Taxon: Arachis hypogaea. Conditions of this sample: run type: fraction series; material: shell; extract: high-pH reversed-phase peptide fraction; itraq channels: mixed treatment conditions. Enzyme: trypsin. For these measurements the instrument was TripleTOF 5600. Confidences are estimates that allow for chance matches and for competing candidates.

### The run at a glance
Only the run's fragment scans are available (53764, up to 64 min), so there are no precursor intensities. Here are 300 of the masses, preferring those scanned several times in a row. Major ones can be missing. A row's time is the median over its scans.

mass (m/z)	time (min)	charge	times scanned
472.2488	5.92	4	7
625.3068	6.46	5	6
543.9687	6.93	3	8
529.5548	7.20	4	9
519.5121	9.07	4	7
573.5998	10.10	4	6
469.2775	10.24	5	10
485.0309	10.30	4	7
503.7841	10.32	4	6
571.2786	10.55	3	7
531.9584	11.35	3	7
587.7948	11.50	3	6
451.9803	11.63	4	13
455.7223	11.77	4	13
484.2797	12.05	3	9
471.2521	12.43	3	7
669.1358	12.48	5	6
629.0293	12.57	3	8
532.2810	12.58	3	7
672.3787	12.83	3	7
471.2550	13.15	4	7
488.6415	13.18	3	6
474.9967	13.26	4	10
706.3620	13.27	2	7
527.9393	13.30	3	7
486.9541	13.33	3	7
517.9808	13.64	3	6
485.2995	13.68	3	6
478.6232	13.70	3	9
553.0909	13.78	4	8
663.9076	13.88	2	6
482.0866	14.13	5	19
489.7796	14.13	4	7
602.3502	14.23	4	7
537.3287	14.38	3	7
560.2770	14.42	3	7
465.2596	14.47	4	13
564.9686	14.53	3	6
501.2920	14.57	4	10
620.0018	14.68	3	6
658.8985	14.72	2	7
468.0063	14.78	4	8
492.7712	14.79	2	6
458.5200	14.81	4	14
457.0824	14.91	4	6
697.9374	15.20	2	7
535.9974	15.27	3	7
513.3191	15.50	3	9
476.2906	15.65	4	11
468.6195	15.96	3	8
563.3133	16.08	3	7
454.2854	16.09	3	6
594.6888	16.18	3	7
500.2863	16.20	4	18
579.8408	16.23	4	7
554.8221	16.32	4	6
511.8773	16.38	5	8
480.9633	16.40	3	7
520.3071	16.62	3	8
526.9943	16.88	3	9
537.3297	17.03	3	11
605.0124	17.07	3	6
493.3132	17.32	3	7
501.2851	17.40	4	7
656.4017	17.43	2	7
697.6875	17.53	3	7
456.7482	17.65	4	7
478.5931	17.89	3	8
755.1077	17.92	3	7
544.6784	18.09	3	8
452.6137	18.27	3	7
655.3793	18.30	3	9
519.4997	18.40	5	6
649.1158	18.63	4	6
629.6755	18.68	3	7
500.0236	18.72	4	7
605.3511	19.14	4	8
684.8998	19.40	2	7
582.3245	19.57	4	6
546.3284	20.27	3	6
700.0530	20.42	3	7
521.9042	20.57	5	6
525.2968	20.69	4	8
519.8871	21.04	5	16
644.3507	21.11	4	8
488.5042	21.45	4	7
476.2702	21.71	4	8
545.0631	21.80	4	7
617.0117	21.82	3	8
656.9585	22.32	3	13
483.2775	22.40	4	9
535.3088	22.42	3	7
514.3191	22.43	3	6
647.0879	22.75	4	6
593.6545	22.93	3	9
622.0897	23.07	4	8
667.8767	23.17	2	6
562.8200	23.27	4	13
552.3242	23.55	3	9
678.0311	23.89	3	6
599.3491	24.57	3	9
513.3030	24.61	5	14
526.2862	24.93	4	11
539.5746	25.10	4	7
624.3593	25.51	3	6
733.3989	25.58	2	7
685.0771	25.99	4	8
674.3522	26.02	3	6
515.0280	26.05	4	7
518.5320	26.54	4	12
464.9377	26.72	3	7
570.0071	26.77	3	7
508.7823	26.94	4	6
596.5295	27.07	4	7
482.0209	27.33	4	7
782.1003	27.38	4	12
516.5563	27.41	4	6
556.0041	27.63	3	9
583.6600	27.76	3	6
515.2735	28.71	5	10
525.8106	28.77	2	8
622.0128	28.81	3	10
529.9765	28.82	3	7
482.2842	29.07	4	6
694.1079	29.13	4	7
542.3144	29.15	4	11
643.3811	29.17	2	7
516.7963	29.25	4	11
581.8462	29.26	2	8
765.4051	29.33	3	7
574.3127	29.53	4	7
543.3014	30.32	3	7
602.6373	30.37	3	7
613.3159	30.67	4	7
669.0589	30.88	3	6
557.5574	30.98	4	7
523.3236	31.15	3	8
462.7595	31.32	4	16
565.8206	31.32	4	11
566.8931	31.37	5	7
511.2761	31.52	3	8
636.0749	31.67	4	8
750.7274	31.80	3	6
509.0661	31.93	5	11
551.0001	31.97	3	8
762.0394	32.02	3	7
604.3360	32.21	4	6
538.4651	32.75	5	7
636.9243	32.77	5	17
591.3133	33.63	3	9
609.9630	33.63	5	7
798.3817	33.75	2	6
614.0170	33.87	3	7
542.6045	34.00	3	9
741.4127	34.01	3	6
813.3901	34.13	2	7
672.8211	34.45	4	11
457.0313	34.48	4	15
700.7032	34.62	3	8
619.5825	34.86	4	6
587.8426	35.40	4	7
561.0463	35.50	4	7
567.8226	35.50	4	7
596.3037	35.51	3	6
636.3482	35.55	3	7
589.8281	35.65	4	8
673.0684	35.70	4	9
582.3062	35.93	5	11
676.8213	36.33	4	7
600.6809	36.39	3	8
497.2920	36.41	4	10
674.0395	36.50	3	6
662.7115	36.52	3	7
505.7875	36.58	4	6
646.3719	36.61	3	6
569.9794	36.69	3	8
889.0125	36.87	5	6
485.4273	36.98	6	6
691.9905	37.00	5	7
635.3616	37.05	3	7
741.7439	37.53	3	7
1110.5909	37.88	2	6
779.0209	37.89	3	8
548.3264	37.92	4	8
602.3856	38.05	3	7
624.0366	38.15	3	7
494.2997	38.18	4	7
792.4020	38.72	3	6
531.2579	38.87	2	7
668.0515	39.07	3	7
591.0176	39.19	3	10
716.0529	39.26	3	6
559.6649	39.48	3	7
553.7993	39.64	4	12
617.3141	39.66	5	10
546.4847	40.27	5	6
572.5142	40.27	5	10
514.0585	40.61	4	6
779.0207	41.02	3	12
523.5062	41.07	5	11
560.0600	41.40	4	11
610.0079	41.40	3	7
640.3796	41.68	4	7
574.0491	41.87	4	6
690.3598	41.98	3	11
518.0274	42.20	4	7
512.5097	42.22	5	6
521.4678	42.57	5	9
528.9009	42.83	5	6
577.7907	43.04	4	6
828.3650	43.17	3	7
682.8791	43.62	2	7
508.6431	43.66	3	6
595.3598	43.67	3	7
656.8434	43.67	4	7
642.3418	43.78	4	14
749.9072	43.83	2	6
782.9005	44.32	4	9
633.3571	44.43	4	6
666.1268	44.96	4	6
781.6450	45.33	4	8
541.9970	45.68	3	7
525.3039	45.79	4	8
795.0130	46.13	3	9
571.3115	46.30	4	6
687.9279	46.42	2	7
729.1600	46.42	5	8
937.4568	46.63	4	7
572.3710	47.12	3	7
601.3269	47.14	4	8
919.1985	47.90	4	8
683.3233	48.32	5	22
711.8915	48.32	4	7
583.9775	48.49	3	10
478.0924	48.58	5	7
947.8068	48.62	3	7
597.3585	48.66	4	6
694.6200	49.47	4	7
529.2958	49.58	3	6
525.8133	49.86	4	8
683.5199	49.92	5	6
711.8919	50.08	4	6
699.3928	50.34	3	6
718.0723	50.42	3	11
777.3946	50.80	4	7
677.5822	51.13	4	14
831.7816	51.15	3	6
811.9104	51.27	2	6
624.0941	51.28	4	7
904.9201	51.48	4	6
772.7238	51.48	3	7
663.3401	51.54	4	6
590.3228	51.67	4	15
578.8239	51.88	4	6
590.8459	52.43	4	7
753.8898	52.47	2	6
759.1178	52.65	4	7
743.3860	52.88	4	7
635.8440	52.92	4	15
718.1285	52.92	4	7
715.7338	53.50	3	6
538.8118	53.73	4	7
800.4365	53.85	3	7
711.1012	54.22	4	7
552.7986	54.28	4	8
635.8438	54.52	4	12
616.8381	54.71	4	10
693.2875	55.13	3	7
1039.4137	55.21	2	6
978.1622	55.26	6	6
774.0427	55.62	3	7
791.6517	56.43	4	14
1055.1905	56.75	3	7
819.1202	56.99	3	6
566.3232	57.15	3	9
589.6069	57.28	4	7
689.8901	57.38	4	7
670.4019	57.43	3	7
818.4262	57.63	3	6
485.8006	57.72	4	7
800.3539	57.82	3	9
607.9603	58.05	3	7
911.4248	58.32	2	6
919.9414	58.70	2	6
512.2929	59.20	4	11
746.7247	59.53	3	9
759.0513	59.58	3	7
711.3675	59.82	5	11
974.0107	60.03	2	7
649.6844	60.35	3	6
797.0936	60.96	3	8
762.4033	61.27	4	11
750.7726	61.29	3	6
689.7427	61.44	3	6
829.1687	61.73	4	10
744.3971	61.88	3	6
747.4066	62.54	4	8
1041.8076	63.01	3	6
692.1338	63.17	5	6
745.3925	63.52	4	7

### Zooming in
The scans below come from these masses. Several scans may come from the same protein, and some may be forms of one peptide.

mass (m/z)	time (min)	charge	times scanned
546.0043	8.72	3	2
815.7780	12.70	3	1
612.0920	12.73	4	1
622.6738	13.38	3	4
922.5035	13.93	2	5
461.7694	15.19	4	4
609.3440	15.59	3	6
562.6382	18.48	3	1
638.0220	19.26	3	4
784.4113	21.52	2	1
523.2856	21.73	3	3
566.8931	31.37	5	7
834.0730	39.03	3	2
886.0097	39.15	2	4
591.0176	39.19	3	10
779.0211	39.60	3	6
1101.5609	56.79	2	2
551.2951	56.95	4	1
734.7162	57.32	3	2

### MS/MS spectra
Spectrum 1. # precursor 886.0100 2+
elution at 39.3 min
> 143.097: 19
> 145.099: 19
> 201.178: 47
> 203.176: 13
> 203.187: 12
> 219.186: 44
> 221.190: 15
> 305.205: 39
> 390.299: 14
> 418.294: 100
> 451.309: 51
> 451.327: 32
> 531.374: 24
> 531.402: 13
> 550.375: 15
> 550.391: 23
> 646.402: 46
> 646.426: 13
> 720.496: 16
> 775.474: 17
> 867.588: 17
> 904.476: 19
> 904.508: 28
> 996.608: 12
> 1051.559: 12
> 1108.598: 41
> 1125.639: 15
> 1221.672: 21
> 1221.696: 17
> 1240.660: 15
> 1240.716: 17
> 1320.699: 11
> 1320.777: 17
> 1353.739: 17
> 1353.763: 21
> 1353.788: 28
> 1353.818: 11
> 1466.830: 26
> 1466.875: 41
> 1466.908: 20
Peak identities:
* 390.299 = a1
* 418.294 = b1
* 451.309 = y1
* 531.374 = b2
* 550.391 = y2
* 646.402 = b3
* 720.496 = y4
* 904.508 = b5
* 996.608 = y6
* 1051.559 = b6
* 1108.598 = b7
* 1125.639 = y7
* 1221.672 = b8
* 1240.660 = y8
* 1353.763 = y9
Candidate: [iTRAQ8plex]-ILDEEFGIVK[iTRAQ8plex] (confidence 99%)
From: Glyceraldehyde-3-phosphate dehydrogenase (Ahy_A07g034900, A0A445CD15)

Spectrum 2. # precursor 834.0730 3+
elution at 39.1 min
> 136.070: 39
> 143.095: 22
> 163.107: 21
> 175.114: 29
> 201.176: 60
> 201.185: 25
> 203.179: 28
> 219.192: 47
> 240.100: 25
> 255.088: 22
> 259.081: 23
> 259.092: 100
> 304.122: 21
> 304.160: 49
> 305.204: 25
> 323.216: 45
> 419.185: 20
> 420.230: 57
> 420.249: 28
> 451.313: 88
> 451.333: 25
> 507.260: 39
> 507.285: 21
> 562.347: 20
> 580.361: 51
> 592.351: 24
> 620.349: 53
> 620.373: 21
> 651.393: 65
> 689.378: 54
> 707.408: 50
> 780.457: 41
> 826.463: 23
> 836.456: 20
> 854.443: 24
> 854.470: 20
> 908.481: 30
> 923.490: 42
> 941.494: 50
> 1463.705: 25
Peak identities:
* 420.230 = b1
* 451.313 = y1
* 507.260 = b2
* 562.347 = y2-18
* 580.361 = y2
* 592.351 = a3
* 620.349 = b3
* 651.393 = y3
* 689.378 = b4-18
* 836.456 = b5-18
* 854.443 = b5
* 908.481 = y5
* 923.490 = b6-18
* 941.494 = b6
* 1463.705 = b10
Candidate: [iTRAQ8plex]-DSLSFSFNNFEQEAEK[iTRAQ8plex] (confidence 90%)
From: Legume lectin domain-containing protein (Ahy_A09g041451, A0A445BCT0)

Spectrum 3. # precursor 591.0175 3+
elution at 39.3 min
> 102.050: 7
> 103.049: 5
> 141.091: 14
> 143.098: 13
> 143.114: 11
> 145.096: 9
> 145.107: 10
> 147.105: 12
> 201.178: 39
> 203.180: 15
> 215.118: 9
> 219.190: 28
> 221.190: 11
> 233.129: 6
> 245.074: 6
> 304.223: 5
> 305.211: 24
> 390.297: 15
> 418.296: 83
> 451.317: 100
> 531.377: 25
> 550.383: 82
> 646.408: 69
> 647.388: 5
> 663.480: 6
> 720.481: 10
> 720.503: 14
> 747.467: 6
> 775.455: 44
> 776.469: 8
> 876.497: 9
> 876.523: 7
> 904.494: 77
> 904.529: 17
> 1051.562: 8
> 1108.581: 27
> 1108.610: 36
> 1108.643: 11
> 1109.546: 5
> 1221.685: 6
Same neutral mass as scan 1, at another charge and at about the same time. Recurring here: scan 1's b3, b5, b6, b7, b8, y1, y2 and y4.
Peak identities:
* 305.211 = whole tag
* 390.297 = a1
* 418.296 = b1
* 451.317 = y1
* 531.377 = b2
* 550.383 = y2
* 646.408 = b3
* 663.480 = y3
* 720.503 = y4
* 775.455 = b4
* 876.497 = a5
* 904.494 = b5
* 1051.562 = b6
* 1108.581 = b7
* 1108.610 = y7-17
* 1221.685 = b8
Candidate: [iTRAQ8plex]-ILDEEFGIVK[iTRAQ8plex] (confidence 99%)
From: Glyceraldehyde-3-phosphate dehydrogenase (Ahy_A07g034900, A0A445CD15)

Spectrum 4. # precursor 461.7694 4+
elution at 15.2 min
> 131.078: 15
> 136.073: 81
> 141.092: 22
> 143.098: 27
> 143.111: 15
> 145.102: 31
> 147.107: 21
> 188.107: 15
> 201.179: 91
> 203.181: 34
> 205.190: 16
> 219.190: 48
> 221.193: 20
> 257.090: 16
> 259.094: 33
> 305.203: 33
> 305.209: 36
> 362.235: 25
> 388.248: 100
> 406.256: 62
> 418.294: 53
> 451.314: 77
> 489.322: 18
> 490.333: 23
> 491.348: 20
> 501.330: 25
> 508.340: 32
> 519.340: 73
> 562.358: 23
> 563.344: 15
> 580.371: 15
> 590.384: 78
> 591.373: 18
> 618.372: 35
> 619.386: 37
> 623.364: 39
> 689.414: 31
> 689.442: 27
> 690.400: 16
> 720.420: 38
Peak identities:
* 136.073 = imm Y
* 305.209 = whole tag
* 406.256 = b1
* 451.314 = y1
* 491.348 = a2
* 501.330 = b2-18
* 508.340 = y2
* 519.340 = b2
* 590.384 = b3
* 623.364 = y3
* 689.442 = b4
* 720.420 = y4
Candidate: [iTRAQ8plex]-TLAVSANYPDGK[iTRAQ8plex] (confidence 99%)
From: Legume lectin domain-containing protein (Ahy_A09g041451, A0A445BCT0)

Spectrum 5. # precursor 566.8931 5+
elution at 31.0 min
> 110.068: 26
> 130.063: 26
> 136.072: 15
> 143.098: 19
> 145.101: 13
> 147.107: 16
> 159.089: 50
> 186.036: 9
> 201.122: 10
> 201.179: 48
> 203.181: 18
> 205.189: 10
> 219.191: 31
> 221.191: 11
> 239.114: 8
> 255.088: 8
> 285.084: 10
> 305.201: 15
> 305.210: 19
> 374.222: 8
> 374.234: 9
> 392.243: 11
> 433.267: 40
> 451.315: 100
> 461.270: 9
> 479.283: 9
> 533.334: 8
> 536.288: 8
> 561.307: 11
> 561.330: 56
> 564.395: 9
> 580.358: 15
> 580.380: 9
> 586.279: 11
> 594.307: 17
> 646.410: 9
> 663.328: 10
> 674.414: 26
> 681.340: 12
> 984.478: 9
Peak identities:
* 110.068 = imm H
* 374.234 = y4-18^2+
* 392.243 = b1
* 451.315 = y1
* 461.270 = b2-18
* 479.283 = b2
* 564.395 = y2
* 594.307 = b3
* 663.328 = b4-18
* 681.340 = b4
Candidate: [iTRAQ8plex]-SSN[Deamidated]SWDPSYTHIGIDVNSIK[iTRAQ8plex] picked at isotope +1 (confidence 65%); or [iTRAQ8plex]-SSN[Deamidated]SWDPSYTHIGIDVN[Deamidated]SIK[iTRAQ8plex] (confidence 10%)
Either deamidation, or the instrument picked a heavier isotope.
From: Legume lectin domain-containing protein (Ahy_A09g041451, A0A445BCT0), if the peptide is right

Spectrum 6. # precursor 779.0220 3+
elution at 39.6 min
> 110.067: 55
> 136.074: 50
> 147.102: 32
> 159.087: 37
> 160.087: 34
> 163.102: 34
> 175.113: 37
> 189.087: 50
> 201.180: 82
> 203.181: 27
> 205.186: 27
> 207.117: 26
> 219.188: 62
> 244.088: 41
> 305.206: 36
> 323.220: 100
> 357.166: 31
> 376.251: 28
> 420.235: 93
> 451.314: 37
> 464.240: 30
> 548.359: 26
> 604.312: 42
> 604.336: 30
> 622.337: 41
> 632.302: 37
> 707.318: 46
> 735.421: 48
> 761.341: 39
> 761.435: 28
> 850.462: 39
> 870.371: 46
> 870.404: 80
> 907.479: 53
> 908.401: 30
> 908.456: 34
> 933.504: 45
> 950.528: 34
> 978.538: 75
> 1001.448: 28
Peak identities:
* 136.074 = imm Y
* 420.235 = b1
* 604.336 = b3-18
* 622.337 = b3
* 707.318 = y6
* 735.421 = b4
* 850.462 = b5
* 870.371 = y7
* 907.479 = b6
Candidate: [iTRAQ8plex]-DTTLN[Deamidated]GAVEQMYNEMASR (confidence 85%)
From: Peptidase A1 domain-containing protein (Ahy_A07g031413, A0A445C3U8)

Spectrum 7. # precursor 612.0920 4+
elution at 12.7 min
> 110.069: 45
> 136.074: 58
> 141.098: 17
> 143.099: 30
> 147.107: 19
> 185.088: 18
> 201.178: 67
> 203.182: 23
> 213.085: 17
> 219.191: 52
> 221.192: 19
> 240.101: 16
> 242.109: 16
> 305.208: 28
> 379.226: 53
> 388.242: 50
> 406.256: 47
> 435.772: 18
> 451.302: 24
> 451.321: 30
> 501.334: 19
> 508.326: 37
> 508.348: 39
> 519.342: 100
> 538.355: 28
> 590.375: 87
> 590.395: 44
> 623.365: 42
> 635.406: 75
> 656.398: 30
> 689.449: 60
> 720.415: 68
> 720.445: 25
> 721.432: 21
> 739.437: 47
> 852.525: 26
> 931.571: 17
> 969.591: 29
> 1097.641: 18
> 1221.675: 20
Peak identities:
* 110.069 = imm H
* 379.226 = b4^2+
* 406.256 = b1
* 435.772 = b5^2+
* 451.321 = y1
* 501.334 = b2-18
* 519.342 = b2
* 538.355 = y2
* 635.406 = y3
* 656.398 = b3
* 739.437 = b4-18
* 852.525 = b5-18
* 969.591 = b6
* 1097.641 = b7
Candidate: [iTRAQ8plex]-TLHTIVQQQENVDPSK[iTRAQ8plex] (confidence 99%)
From: NADPH--cytochrome P450 reductase (Ahy_A07g033371, A0A445C920)
Probable second peptide in the scan: [iTRAQ8plex]-TLAVSATYPDGK[iTRAQ8plex], charge 3, m/z 611.01; its peaks: b3 590.375, y3 623.365, b4 689.449, y4 720.415

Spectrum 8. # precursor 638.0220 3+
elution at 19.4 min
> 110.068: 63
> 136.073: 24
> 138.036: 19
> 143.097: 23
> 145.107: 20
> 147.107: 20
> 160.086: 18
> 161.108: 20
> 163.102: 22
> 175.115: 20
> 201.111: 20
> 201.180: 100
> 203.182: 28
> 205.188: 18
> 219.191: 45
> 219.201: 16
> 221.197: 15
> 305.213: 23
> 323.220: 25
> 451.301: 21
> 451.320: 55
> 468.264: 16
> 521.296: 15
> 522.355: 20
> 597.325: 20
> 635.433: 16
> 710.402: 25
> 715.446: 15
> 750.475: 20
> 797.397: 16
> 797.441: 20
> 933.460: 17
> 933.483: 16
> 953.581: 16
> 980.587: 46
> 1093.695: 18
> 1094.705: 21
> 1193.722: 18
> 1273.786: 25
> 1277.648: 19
Peak identities:
* 110.068 = imm H
* 136.073 = imm Y
* 305.213 = whole tag
* 451.320 = y1
* 522.355 = y2
* 597.325 = b2
* 635.433 = y3
* 710.402 = b3
* 750.475 = y4
* 797.441 = b4
* 1277.648 = b8
Candidate: [iTRAQ8plex]-YELSHEVDLAK[iTRAQ8plex] (confidence 99%)
From: Legume lectin domain-containing protein (Ahy_A09g041451, A0A445BCT0)

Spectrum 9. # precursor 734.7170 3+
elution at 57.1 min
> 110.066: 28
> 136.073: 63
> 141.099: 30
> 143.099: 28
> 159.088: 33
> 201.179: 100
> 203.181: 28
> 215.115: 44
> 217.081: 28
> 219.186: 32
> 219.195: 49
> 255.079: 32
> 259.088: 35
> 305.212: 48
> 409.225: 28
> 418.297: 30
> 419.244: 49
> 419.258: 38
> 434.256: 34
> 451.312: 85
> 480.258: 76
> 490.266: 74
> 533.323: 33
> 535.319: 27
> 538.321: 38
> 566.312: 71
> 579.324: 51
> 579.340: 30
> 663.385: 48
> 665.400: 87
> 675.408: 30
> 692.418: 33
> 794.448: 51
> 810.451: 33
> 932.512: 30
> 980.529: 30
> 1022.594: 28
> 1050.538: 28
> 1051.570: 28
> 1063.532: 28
Peak identities:
* 409.225 = y3
* 419.258 = b1
* 480.258 = y4
* 538.321 = a2
* 579.324 = y5
* 665.400 = b3
* 692.418 = y6
* 794.448 = b4
* 1050.538 = b7
Candidate: [iTRAQ8plex]-NFVEQGAMSELIVAFSR (confidence 99%)
From: NADPH--cytochrome P450 reductase (Ahy_A07g033371, A0A445C920)

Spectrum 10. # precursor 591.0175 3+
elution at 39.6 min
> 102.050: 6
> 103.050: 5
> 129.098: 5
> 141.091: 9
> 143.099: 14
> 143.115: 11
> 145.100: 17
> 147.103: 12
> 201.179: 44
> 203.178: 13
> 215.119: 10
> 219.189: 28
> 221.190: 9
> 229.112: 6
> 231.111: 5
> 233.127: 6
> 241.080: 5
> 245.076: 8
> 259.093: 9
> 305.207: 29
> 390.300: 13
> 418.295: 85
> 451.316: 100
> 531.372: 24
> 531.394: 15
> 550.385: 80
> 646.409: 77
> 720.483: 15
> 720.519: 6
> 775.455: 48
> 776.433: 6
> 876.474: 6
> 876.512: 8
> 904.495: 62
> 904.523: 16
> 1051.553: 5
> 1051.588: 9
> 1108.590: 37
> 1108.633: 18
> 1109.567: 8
Same precursor as scan 3 and at about the same time. Shared peaks include scan 3's b2, b3, b4, b5, b6, b7, y1 and y2.
Peak identities:
* 241.080 = int(EE-18)
* 245.076 = int(DE)
* 259.093 = int(EE)
* 390.300 = a1
* 418.295 = b1
* 451.316 = y1
* 531.372 = b2
* 550.385 = y2
* 646.409 = b3
* 720.483 = y4
* 775.455 = b4
* 904.495 = b5
* 1051.553 = b6
* 1108.590 = b7
* 1108.633 = y7-17
Candidate: [iTRAQ8plex]-ILDEEFGIVK[iTRAQ8plex] (confidence 99%)
From: Glyceraldehyde-3-phosphate dehydrogenase (Ahy_A07g034900, A0A445CD15)

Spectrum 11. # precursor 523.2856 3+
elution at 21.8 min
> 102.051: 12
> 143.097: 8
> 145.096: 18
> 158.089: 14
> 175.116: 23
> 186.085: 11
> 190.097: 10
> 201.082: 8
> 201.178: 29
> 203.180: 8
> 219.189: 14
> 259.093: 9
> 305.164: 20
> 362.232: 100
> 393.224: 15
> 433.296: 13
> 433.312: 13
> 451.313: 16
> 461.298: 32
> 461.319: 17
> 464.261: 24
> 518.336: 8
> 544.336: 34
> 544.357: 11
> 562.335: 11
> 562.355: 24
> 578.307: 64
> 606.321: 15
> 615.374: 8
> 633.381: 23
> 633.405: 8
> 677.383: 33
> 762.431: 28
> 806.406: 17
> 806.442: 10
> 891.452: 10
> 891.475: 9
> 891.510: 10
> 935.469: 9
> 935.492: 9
Peak identities:
* 175.116 = y1
* 186.085 = int(NA)
* 259.093 = int(EE)
* 305.164 = y2-17
* 362.232 = b1
* 393.224 = y3
* 433.312 = a2
* 461.298 = b2
* 464.261 = y4
* 544.336 = b3-18
* 562.355 = b3
* 578.307 = y5
* 615.374 = b4-18
* 633.381 = b4
* 677.383 = y6
* 762.431 = b5
* 806.406 = y7
* 891.475 = b6
* 935.469 = y8
Candidate: [iTRAQ8plex]-GVTAEEVNAAFR (confidence 99%)
From: Glyceraldehyde-3-phosphate dehydrogenase (Ahy_A07g034900, A0A445CD15)

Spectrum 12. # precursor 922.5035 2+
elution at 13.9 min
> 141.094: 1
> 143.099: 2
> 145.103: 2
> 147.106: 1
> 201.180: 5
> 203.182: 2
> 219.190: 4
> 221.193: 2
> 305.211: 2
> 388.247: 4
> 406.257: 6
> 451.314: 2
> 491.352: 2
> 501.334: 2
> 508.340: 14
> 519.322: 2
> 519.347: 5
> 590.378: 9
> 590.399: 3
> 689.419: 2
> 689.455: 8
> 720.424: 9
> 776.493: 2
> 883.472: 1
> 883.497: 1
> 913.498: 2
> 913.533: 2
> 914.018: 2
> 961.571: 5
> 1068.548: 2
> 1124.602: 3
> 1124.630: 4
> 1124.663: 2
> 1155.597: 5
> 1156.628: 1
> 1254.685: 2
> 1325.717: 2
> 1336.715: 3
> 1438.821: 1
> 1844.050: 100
Same neutral mass as scan 4, at another charge. Shared peaks include scan 4's b1, b2, b3, b4, y1, y2 and y4.
Peak identities:
* 305.211 = whole tag
* 406.257 = b1
* 451.314 = y1
* 491.352 = a2
* 501.334 = b2-18
* 508.340 = y2
* 519.347 = b2
* 590.378 = b3
* 689.455 = b4
* 720.424 = y4
* 776.493 = b5
* 883.472 = y5
* 913.533 = precursor-18^2+
* 914.018 = precursor-17^2+
* 961.571 = b7
* 1068.548 = y7
* 1124.630 = b8
* 1155.597 = y8
* 1254.685 = y9
* 1325.717 = y10
* 1336.715 = b10
* 1844.050 = precursor
Candidate: [iTRAQ8plex]-TLAVSANYPDGK[iTRAQ8plex] (confidence 99%)
From: Legume lectin domain-containing protein (Ahy_A09g041451, A0A445BCT0)

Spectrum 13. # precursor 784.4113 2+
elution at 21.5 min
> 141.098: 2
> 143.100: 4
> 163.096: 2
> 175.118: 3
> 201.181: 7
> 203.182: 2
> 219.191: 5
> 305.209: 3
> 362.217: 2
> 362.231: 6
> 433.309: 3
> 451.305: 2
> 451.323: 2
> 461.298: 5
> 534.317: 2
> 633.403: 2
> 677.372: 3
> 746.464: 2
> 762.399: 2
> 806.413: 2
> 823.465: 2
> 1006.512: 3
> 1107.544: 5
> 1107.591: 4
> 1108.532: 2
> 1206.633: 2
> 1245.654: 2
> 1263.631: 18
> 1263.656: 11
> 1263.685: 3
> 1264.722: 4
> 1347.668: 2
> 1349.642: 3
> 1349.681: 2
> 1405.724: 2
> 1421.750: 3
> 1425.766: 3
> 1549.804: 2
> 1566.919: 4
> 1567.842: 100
The same neutral mass as scan 11, in a different charge state and at about the same time. The peaks in common include scan 11's b1, b2, y1, y6 and y7.
Peak identities:
* 175.118 = y1
* 362.231 = b1
* 433.309 = a2
* 461.298 = b2
* 677.372 = y6
* 806.413 = y7
* 1006.512 = y9
* 1107.544 = y10
* 1206.633 = y11
* 1567.842 = precursor
Candidate: [iTRAQ8plex]-GVTAEEVNAAFR (confidence 90%)
From: Glyceraldehyde-3-phosphate dehydrogenase (Ahy_A07g034900, A0A445CD15)

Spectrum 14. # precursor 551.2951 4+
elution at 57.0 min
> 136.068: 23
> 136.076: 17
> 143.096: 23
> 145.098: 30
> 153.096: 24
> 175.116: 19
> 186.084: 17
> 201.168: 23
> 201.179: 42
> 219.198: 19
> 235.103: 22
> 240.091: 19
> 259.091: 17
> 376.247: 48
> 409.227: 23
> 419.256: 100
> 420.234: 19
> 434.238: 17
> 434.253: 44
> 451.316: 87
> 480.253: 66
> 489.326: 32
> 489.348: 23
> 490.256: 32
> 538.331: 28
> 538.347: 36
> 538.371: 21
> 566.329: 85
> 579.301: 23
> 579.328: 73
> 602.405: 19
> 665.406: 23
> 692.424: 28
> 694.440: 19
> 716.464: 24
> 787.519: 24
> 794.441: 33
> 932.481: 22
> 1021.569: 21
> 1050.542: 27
The same neutral mass as scan 9, in a different charge state and at about the same time. Shared peaks include scan 9's b1, b4, b7, y3, y4 and y5.
Peak identities:
* 175.116 = y1
* 409.227 = y3
* 419.256 = b1
* 480.253 = y4
* 538.331 = a2
* 566.329 = b2
* 579.328 = y5
* 794.441 = b4
* 1021.569 = y9
* 1050.542 = b7
Candidate: [iTRAQ8plex]-NFVEQGAMSELIVAFSR (confidence 99%)
From: NADPH--cytochrome P450 reductase (Ahy_A07g033371, A0A445C920)

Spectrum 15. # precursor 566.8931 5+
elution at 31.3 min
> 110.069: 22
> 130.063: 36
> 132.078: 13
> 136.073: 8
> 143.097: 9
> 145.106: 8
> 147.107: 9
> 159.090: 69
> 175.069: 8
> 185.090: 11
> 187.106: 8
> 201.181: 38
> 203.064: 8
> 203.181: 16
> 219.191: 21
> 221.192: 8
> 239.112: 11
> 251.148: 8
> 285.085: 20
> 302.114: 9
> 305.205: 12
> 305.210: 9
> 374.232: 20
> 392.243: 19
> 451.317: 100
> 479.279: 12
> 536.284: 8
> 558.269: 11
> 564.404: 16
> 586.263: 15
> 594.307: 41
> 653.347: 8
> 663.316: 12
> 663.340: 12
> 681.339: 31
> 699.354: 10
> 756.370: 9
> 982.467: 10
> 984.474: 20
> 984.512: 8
Peak identities:
* 159.090 = imm W
* 302.114 = int(WD)
* 392.243 = b1
* 451.317 = y1
* 479.279 = b2
* 564.404 = y2
* 586.263 = int(PSYTH)
* 594.307 = b3
* 653.347 = a4
* 681.339 = b4
Candidate: [iTRAQ8plex]-SSN[Deamidated]SWDPSYTHIGIDVNSIK[iTRAQ8plex] picked at isotope +1 (confidence 65%); or [iTRAQ8plex]-SSN[Deamidated]SWDPSYTHIGIDVN[Deamidated]SIK[iTRAQ8plex] (confidence 5%)
Either deamidation, or the instrument picked a heavier isotope.
From: Legume lectin domain-containing protein (Ahy_A09g041451, A0A445BCT0), if the peptide is right

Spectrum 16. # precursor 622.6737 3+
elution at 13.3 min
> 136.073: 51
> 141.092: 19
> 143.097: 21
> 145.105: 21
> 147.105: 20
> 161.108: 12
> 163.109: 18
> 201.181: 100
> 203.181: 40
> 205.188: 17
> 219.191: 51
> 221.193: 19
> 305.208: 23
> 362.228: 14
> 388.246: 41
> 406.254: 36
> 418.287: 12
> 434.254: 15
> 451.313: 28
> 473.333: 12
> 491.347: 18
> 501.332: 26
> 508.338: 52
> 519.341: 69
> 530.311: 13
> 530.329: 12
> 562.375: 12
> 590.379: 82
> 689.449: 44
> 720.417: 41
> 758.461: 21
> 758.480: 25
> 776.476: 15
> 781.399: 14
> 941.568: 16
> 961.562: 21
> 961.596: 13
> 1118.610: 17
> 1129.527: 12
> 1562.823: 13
Against scan 4, the neutral mass is about 21.95 Da heavier. Shared peaks include scan 4's b1, b2, b3, b4, y1 and y2.
Peak identities:
* 136.073 = imm Y
* 406.254 = b1
* 451.313 = y1
* 491.347 = a2
* 501.332 = b2-18
* 508.338 = y2
* 519.341 = b2
* 562.375 = a3
* 590.379 = b3
* 689.449 = b4
* 758.480 = b5-18
* 776.476 = b5
* 961.562 = b7
Candidate: [iTRAQ8plex]-TLAVSANYPDGK[iTRAQ8plex] + a sodium ion in place of a proton (+21.982 Da) (site open) (confidence 90%)
From: Legume lectin domain-containing protein (Ahy_A09g041451, A0A445BCT0)

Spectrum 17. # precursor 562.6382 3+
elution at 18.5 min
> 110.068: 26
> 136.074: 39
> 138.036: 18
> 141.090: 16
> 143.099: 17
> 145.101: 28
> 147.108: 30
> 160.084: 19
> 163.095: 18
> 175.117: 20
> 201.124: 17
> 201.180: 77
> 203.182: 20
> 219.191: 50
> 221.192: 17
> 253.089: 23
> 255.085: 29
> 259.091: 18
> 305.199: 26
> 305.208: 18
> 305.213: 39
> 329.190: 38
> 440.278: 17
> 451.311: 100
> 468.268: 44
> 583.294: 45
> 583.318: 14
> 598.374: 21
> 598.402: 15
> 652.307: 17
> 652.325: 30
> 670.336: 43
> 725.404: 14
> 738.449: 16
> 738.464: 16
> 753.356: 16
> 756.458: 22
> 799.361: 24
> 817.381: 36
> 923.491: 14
Peak identities:
* 136.074 = imm Y
* 305.213 = whole tag
* 440.278 = a1
* 451.311 = y1
* 468.268 = b1
* 583.294 = b2
* 598.374 = y2
* 652.325 = b3-18
* 670.336 = b3
* 738.449 = y4-18
* 756.458 = y4
* 799.361 = b4-18
* 817.381 = b4
Candidate: [iTRAQ8plex]-YDSM[Oxidation]LGTFK[iTRAQ8plex] (confidence 99%)
From: Glyceraldehyde-3-phosphate dehydrogenase (Ahy_A07g034900, A0A445CD15)

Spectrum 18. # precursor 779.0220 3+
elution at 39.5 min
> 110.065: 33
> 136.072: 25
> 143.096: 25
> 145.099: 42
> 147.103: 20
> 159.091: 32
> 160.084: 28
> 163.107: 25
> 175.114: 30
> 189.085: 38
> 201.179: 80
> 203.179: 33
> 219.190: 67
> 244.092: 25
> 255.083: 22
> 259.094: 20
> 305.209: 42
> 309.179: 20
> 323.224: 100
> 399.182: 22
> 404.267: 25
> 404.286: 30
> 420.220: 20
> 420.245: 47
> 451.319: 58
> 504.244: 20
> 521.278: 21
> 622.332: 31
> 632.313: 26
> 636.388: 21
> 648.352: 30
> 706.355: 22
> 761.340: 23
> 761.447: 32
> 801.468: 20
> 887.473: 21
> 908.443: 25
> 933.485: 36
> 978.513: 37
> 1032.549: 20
Peak identities: none
Candidate: none found

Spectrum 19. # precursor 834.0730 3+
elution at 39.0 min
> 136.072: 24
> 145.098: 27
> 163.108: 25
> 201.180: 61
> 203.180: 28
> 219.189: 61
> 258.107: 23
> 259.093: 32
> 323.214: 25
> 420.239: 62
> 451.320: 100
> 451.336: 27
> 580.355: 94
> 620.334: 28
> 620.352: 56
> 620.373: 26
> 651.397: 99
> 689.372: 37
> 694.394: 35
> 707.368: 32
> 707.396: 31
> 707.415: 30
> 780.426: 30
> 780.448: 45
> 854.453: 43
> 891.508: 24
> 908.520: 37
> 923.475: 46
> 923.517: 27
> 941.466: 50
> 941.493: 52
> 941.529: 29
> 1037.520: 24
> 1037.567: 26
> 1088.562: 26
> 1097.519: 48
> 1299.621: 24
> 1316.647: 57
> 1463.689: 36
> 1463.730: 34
The same precursor as scan 2 and at about the same time. The peaks in common include scan 2's b1, b3, b5, b6, b10, y1, y2 and y3.
Peak identities:
* 258.107 = int(EQ)
* 420.239 = b1
* 451.320 = y1
* 580.355 = y2
* 620.352 = b3
* 651.397 = y3
* 689.372 = b4-18
* 707.396 = b4
* 780.448 = y4
* 854.453 = b5
* 923.475 = b6-18
* 941.493 = b6
* 1088.562 = b7
* 1299.621 = b9-17
* 1316.647 = b9
* 1463.730 = b10
Candidate: [iTRAQ8plex]-DSLSFSFNNFEQEAEK[iTRAQ8plex] (confidence 99%)
From: Legume lectin domain-containing protein (Ahy_A09g041451, A0A445BCT0)

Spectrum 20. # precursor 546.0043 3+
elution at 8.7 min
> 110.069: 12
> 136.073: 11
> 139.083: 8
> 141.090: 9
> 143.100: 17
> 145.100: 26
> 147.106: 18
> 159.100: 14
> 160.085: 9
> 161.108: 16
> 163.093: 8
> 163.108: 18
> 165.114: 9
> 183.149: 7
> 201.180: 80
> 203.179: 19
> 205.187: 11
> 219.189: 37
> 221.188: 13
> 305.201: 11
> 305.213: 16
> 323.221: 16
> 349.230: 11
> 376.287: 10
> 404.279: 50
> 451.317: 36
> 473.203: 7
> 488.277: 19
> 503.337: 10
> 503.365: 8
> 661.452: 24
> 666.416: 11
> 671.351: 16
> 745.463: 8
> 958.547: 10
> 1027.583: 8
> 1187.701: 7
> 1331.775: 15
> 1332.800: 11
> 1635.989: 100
Peak identities:
* 305.213 = whole tag
* 376.287 = a1
* 404.279 = b1
* 451.317 = y1
* 488.277 = b6^2+
* 661.452 = y3
Candidate: [iTRAQ8plex]-VVSNRDPLK[iTRAQ8plex] (confidence 90%)
From: Glyceraldehyde-3-phosphate dehydrogenase (Ahy_A07g034900, A0A445CD15)

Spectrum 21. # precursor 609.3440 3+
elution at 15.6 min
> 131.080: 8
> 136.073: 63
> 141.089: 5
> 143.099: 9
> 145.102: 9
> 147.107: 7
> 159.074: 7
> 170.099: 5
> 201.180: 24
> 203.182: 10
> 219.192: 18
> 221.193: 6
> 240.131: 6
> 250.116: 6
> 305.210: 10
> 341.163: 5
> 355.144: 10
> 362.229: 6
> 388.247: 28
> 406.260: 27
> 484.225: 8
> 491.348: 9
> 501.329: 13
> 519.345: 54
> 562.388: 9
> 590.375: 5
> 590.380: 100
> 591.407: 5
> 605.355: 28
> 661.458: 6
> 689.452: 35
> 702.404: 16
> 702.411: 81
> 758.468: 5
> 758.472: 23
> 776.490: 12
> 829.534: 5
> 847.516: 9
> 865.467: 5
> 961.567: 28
Relative to scan 12, this peptide measures about 17.98 Da lighter. The peaks in common include that scan's b1, b2, b3, b4, b5 and b7.
Peak identities:
* 136.073 = imm Y
* 406.260 = b1
* 491.348 = a2
* 501.329 = b2-18
* 519.345 = b2
* 562.388 = a3
* 590.380 = b3
* 605.355 = y3
* 661.458 = a4
* 689.452 = b4
* 702.411 = y4
* 758.472 = b5-18
* 776.490 = b5
* 847.516 = b6
* 865.467 = y5
* 961.567 = b7
Candidate: [iTRAQ8plex]-TLAVSANYPD[Dehydrated]GK[iTRAQ8plex] (confidence 90%)
From: Legume lectin domain-containing protein (Ahy_A09g041451, A0A445BCT0)

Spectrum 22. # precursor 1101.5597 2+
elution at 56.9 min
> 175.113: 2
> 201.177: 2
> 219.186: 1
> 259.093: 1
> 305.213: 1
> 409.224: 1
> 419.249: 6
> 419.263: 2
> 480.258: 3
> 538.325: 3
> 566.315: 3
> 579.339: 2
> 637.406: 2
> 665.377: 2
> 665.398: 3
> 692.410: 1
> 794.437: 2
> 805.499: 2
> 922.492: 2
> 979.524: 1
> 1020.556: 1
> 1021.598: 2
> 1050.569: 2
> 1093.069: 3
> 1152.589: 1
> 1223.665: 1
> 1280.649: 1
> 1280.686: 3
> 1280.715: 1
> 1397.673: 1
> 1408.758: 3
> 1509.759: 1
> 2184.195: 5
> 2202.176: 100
Same neutral mass as scan 9, at another charge and at about the same time. Recurring here: scan 9's b1, b3, b4, y3, y4 and y6.
Peak identities:
* 305.213 = whole tag
* 409.224 = y3
* 419.249 = b1
* 480.258 = y4
* 538.325 = a2
* 566.315 = b2
* 637.406 = a3
* 665.398 = b3
* 692.410 = y6
* 794.437 = b4
* 805.499 = y7
* 922.492 = b5
* 979.524 = b6
* 1050.569 = b7
* 1093.069 = precursor-17^2+
* 1152.589 = y10
* 1223.665 = y11
* 1280.649 = y12
* 1397.673 = b10
Candidate: [iTRAQ8plex]-NFVEQGAMSELIVAFSR (confidence 99%)
From: NADPH--cytochrome P450 reductase (Ahy_A07g033371, A0A445C920)

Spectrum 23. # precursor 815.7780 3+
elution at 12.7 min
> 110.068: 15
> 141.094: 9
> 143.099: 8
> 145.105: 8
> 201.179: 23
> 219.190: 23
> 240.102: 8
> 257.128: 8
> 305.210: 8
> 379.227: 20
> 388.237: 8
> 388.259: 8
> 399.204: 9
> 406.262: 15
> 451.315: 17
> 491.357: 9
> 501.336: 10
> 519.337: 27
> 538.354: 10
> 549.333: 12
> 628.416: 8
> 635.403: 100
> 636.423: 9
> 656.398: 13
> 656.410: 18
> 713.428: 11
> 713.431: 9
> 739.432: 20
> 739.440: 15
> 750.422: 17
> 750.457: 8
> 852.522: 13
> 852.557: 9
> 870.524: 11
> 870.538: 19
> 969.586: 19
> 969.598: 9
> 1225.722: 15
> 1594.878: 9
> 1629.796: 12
The same neutral mass as scan 7, at another charge and at about the same time. Recurring here: that scan's b1, b2, b3, b4^2+, b6, y1, y2 and y3.
Peak identities:
* 305.210 = whole tag
* 379.227 = b4^2+
* 406.262 = b1
* 451.315 = y1
* 491.357 = a2
* 501.336 = b2-18
* 519.337 = b2
* 538.354 = y2
* 549.333 = b7^2+
* 628.416 = a3
* 635.403 = y3
* 656.398 = b3
* 739.440 = b4-18
* 750.422 = y4
* 852.522 = b5-18
* 870.538 = b5
* 969.598 = b6
* 1225.722 = b8
Candidate: [iTRAQ8plex]-TLHTIVQQQENVDPSK[iTRAQ8plex] (confidence 99%)
From: NADPH--cytochrome P450 reductase (Ahy_A07g033371, A0A445C920)

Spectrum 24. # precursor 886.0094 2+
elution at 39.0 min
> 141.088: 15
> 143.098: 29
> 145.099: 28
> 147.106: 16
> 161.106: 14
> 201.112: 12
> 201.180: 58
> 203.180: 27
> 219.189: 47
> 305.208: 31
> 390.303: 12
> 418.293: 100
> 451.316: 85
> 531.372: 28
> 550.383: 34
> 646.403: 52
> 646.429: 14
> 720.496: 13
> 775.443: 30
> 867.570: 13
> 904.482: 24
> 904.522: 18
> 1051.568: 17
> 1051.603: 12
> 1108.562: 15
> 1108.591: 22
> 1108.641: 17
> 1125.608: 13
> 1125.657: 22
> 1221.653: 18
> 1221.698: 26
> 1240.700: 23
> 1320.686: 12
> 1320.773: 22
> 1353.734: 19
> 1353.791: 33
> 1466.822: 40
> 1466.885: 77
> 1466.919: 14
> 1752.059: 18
The same precursor as scan 1 and at about the same time. The peaks in common include that scan's b6, b7, b8, y1, y2, y4, y7 and y9.
Peak identities:
* 305.208 = whole tag
* 390.303 = a1
* 418.293 = b1
* 451.316 = y1
* 531.372 = b2
* 550.383 = y2
* 646.403 = b3
* 646.429 = y3-17
* 720.496 = y4
* 775.443 = b4
* 867.570 = y5
* 904.482 = b5
* 1051.568 = b6
* 1108.591 = b7
* 1108.641 = y7-17
* 1125.657 = y7
* 1221.653 = b8
* 1353.734 = y9
Candidate: [iTRAQ8plex]-ILDEEFGIVK[iTRAQ8plex] (confidence 99%)
From: Glyceraldehyde-3-phosphate dehydrogenase (Ahy_A07g034900, A0A445CD15)

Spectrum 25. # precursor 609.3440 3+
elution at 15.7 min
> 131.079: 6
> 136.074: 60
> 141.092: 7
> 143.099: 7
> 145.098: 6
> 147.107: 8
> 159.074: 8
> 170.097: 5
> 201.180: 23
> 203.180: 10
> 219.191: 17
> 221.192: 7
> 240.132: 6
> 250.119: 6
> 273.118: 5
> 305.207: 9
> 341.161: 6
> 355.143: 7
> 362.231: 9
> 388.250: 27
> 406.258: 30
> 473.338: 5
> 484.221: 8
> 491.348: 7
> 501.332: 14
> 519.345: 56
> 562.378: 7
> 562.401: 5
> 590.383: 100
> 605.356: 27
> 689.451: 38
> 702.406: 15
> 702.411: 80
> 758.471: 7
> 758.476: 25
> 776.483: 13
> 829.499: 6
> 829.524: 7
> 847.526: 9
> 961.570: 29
The same precursor as scan 21 and at about the same time. Shared peaks include scan 21's b2, b3, b4, b5, b6, b7, y3 and y4.
Peak identities:
* 136.074 = imm Y
* 273.118 = int(SAN)
* 406.258 = b1
* 491.348 = a2
* 501.332 = b2-18
* 519.345 = b2
* 590.383 = b3
* 605.356 = y3
* 689.451 = b4
* 702.406 = y4
* 758.471 = b5-18
* 776.483 = b5
* 847.526 = b6
* 961.570 = b7
Candidate: [iTRAQ8plex]-TLAVSANYPD[Dehydrated]GK[iTRAQ8plex] (confidence 90%)
From: Legume lectin domain-containing protein (Ahy_A09g041451, A0A445BCT0)

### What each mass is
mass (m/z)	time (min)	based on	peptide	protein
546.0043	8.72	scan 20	[iTRAQ8plex]-VVSNRDPLK[iTRAQ8plex]	Glyceraldehyde-3-phosphate dehydrogenase (A0A445CD15)
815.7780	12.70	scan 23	[iTRAQ8plex]-TLHTIVQQQENVDPSK[iTRAQ8plex]	NADPH--cytochrome P450 reductase (A0A445C920)
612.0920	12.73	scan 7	[iTRAQ8plex]-TLHTIVQQQENVDPSK[iTRAQ8plex]	NADPH--cytochrome P450 reductase (A0A445C920)
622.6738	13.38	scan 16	[iTRAQ8plex]-TLAVSANYPDGK[iTRAQ8plex], carrying a sodium ion in place of a proton (+21.982 Da) at an undetermined site	Legume lectin domain-containing protein (A0A445BCT0)
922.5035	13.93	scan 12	[iTRAQ8plex]-TLAVSANYPDGK[iTRAQ8plex]	Legume lectin domain-containing protein (A0A445BCT0)
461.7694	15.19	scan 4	[iTRAQ8plex]-TLAVSANYPDGK[iTRAQ8plex]	Legume lectin domain-containing protein (A0A445BCT0)
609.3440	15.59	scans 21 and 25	[iTRAQ8plex]-TLAVSANYPD[Dehydrated]GK[iTRAQ8plex]	Legume lectin domain-containing protein (A0A445BCT0)
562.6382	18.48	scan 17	[iTRAQ8plex]-YDSM[Oxidation]LGTFK[iTRAQ8plex]	Glyceraldehyde-3-phosphate dehydrogenase (A0A445CD15)
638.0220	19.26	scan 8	[iTRAQ8plex]-YELSHEVDLAK[iTRAQ8plex]	Legume lectin domain-containing protein (A0A445BCT0)
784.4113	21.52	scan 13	[iTRAQ8plex]-GVTAEEVNAAFR	Glyceraldehyde-3-phosphate dehydrogenase (A0A445CD15)
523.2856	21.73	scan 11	[iTRAQ8plex]-GVTAEEVNAAFR	Glyceraldehyde-3-phosphate dehydrogenase (A0A445CD15)
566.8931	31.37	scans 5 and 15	[iTRAQ8plex]-SSN[Deamidated]SWDPSYTHIGIDVNSIK[iTRAQ8plex] picked at isotope +1 (uncertain)	Legume lectin domain-containing protein (A0A445BCT0), if the peptide is right
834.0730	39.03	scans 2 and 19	[iTRAQ8plex]-DSLSFSFNNFEQEAEK[iTRAQ8plex]	Legume lectin domain-containing protein (A0A445BCT0)
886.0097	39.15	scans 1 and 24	[iTRAQ8plex]-ILDEEFGIVK[iTRAQ8plex]	Glyceraldehyde-3-phosphate dehydrogenase (A0A445CD15)
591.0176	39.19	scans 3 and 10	[iTRAQ8plex]-ILDEEFGIVK[iTRAQ8plex]	Glyceraldehyde-3-phosphate dehydrogenase (A0A445CD15)
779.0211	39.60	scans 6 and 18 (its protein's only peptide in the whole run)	[iTRAQ8plex]-DTTLN[Deamidated]GAVEQMYNEMASR	Peptidase A1 domain-containing protein (A0A445C3U8) (rests on one peptide)
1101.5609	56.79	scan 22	[iTRAQ8plex]-NFVEQGAMSELIVAFSR	NADPH--cytochrome P450 reductase (A0A445C920)
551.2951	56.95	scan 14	[iTRAQ8plex]-NFVEQGAMSELIVAFSR	NADPH--cytochrome P450 reductase (A0A445C920)
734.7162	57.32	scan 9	[iTRAQ8plex]-NFVEQGAMSELIVAFSR	NADPH--cytochrome P450 reductase (A0A445C920)

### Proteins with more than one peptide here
- Scans 1, 3, 10, 11, 13, 17, 20 and 24: 4 peptides of Glyceraldehyde-3-phosphate dehydrogenase (Ahy_A07g034900, A0A445CD15). These scans cover residues 132-140, 160-168, 250-259 and 339-350 of its 452 residues.
- Scans 2, 4, 8, 12, 16, 19, 21 and 25: 3 peptides of Legume lectin domain-containing protein (Ahy_A09g041451, A0A445BCT0). These scans cover residues 26-41, 204-215 and 217-227 of its 278 residues. Scans 5 and 15 may belong here too.
- Scans 7, 9, 14, 22 and 23: 2 peptides of NADPH--cytochrome P450 reductase (Ahy_A07g033371, A0A445C920). These scans cover residues 727-743 and 788-803 of its 822 residues.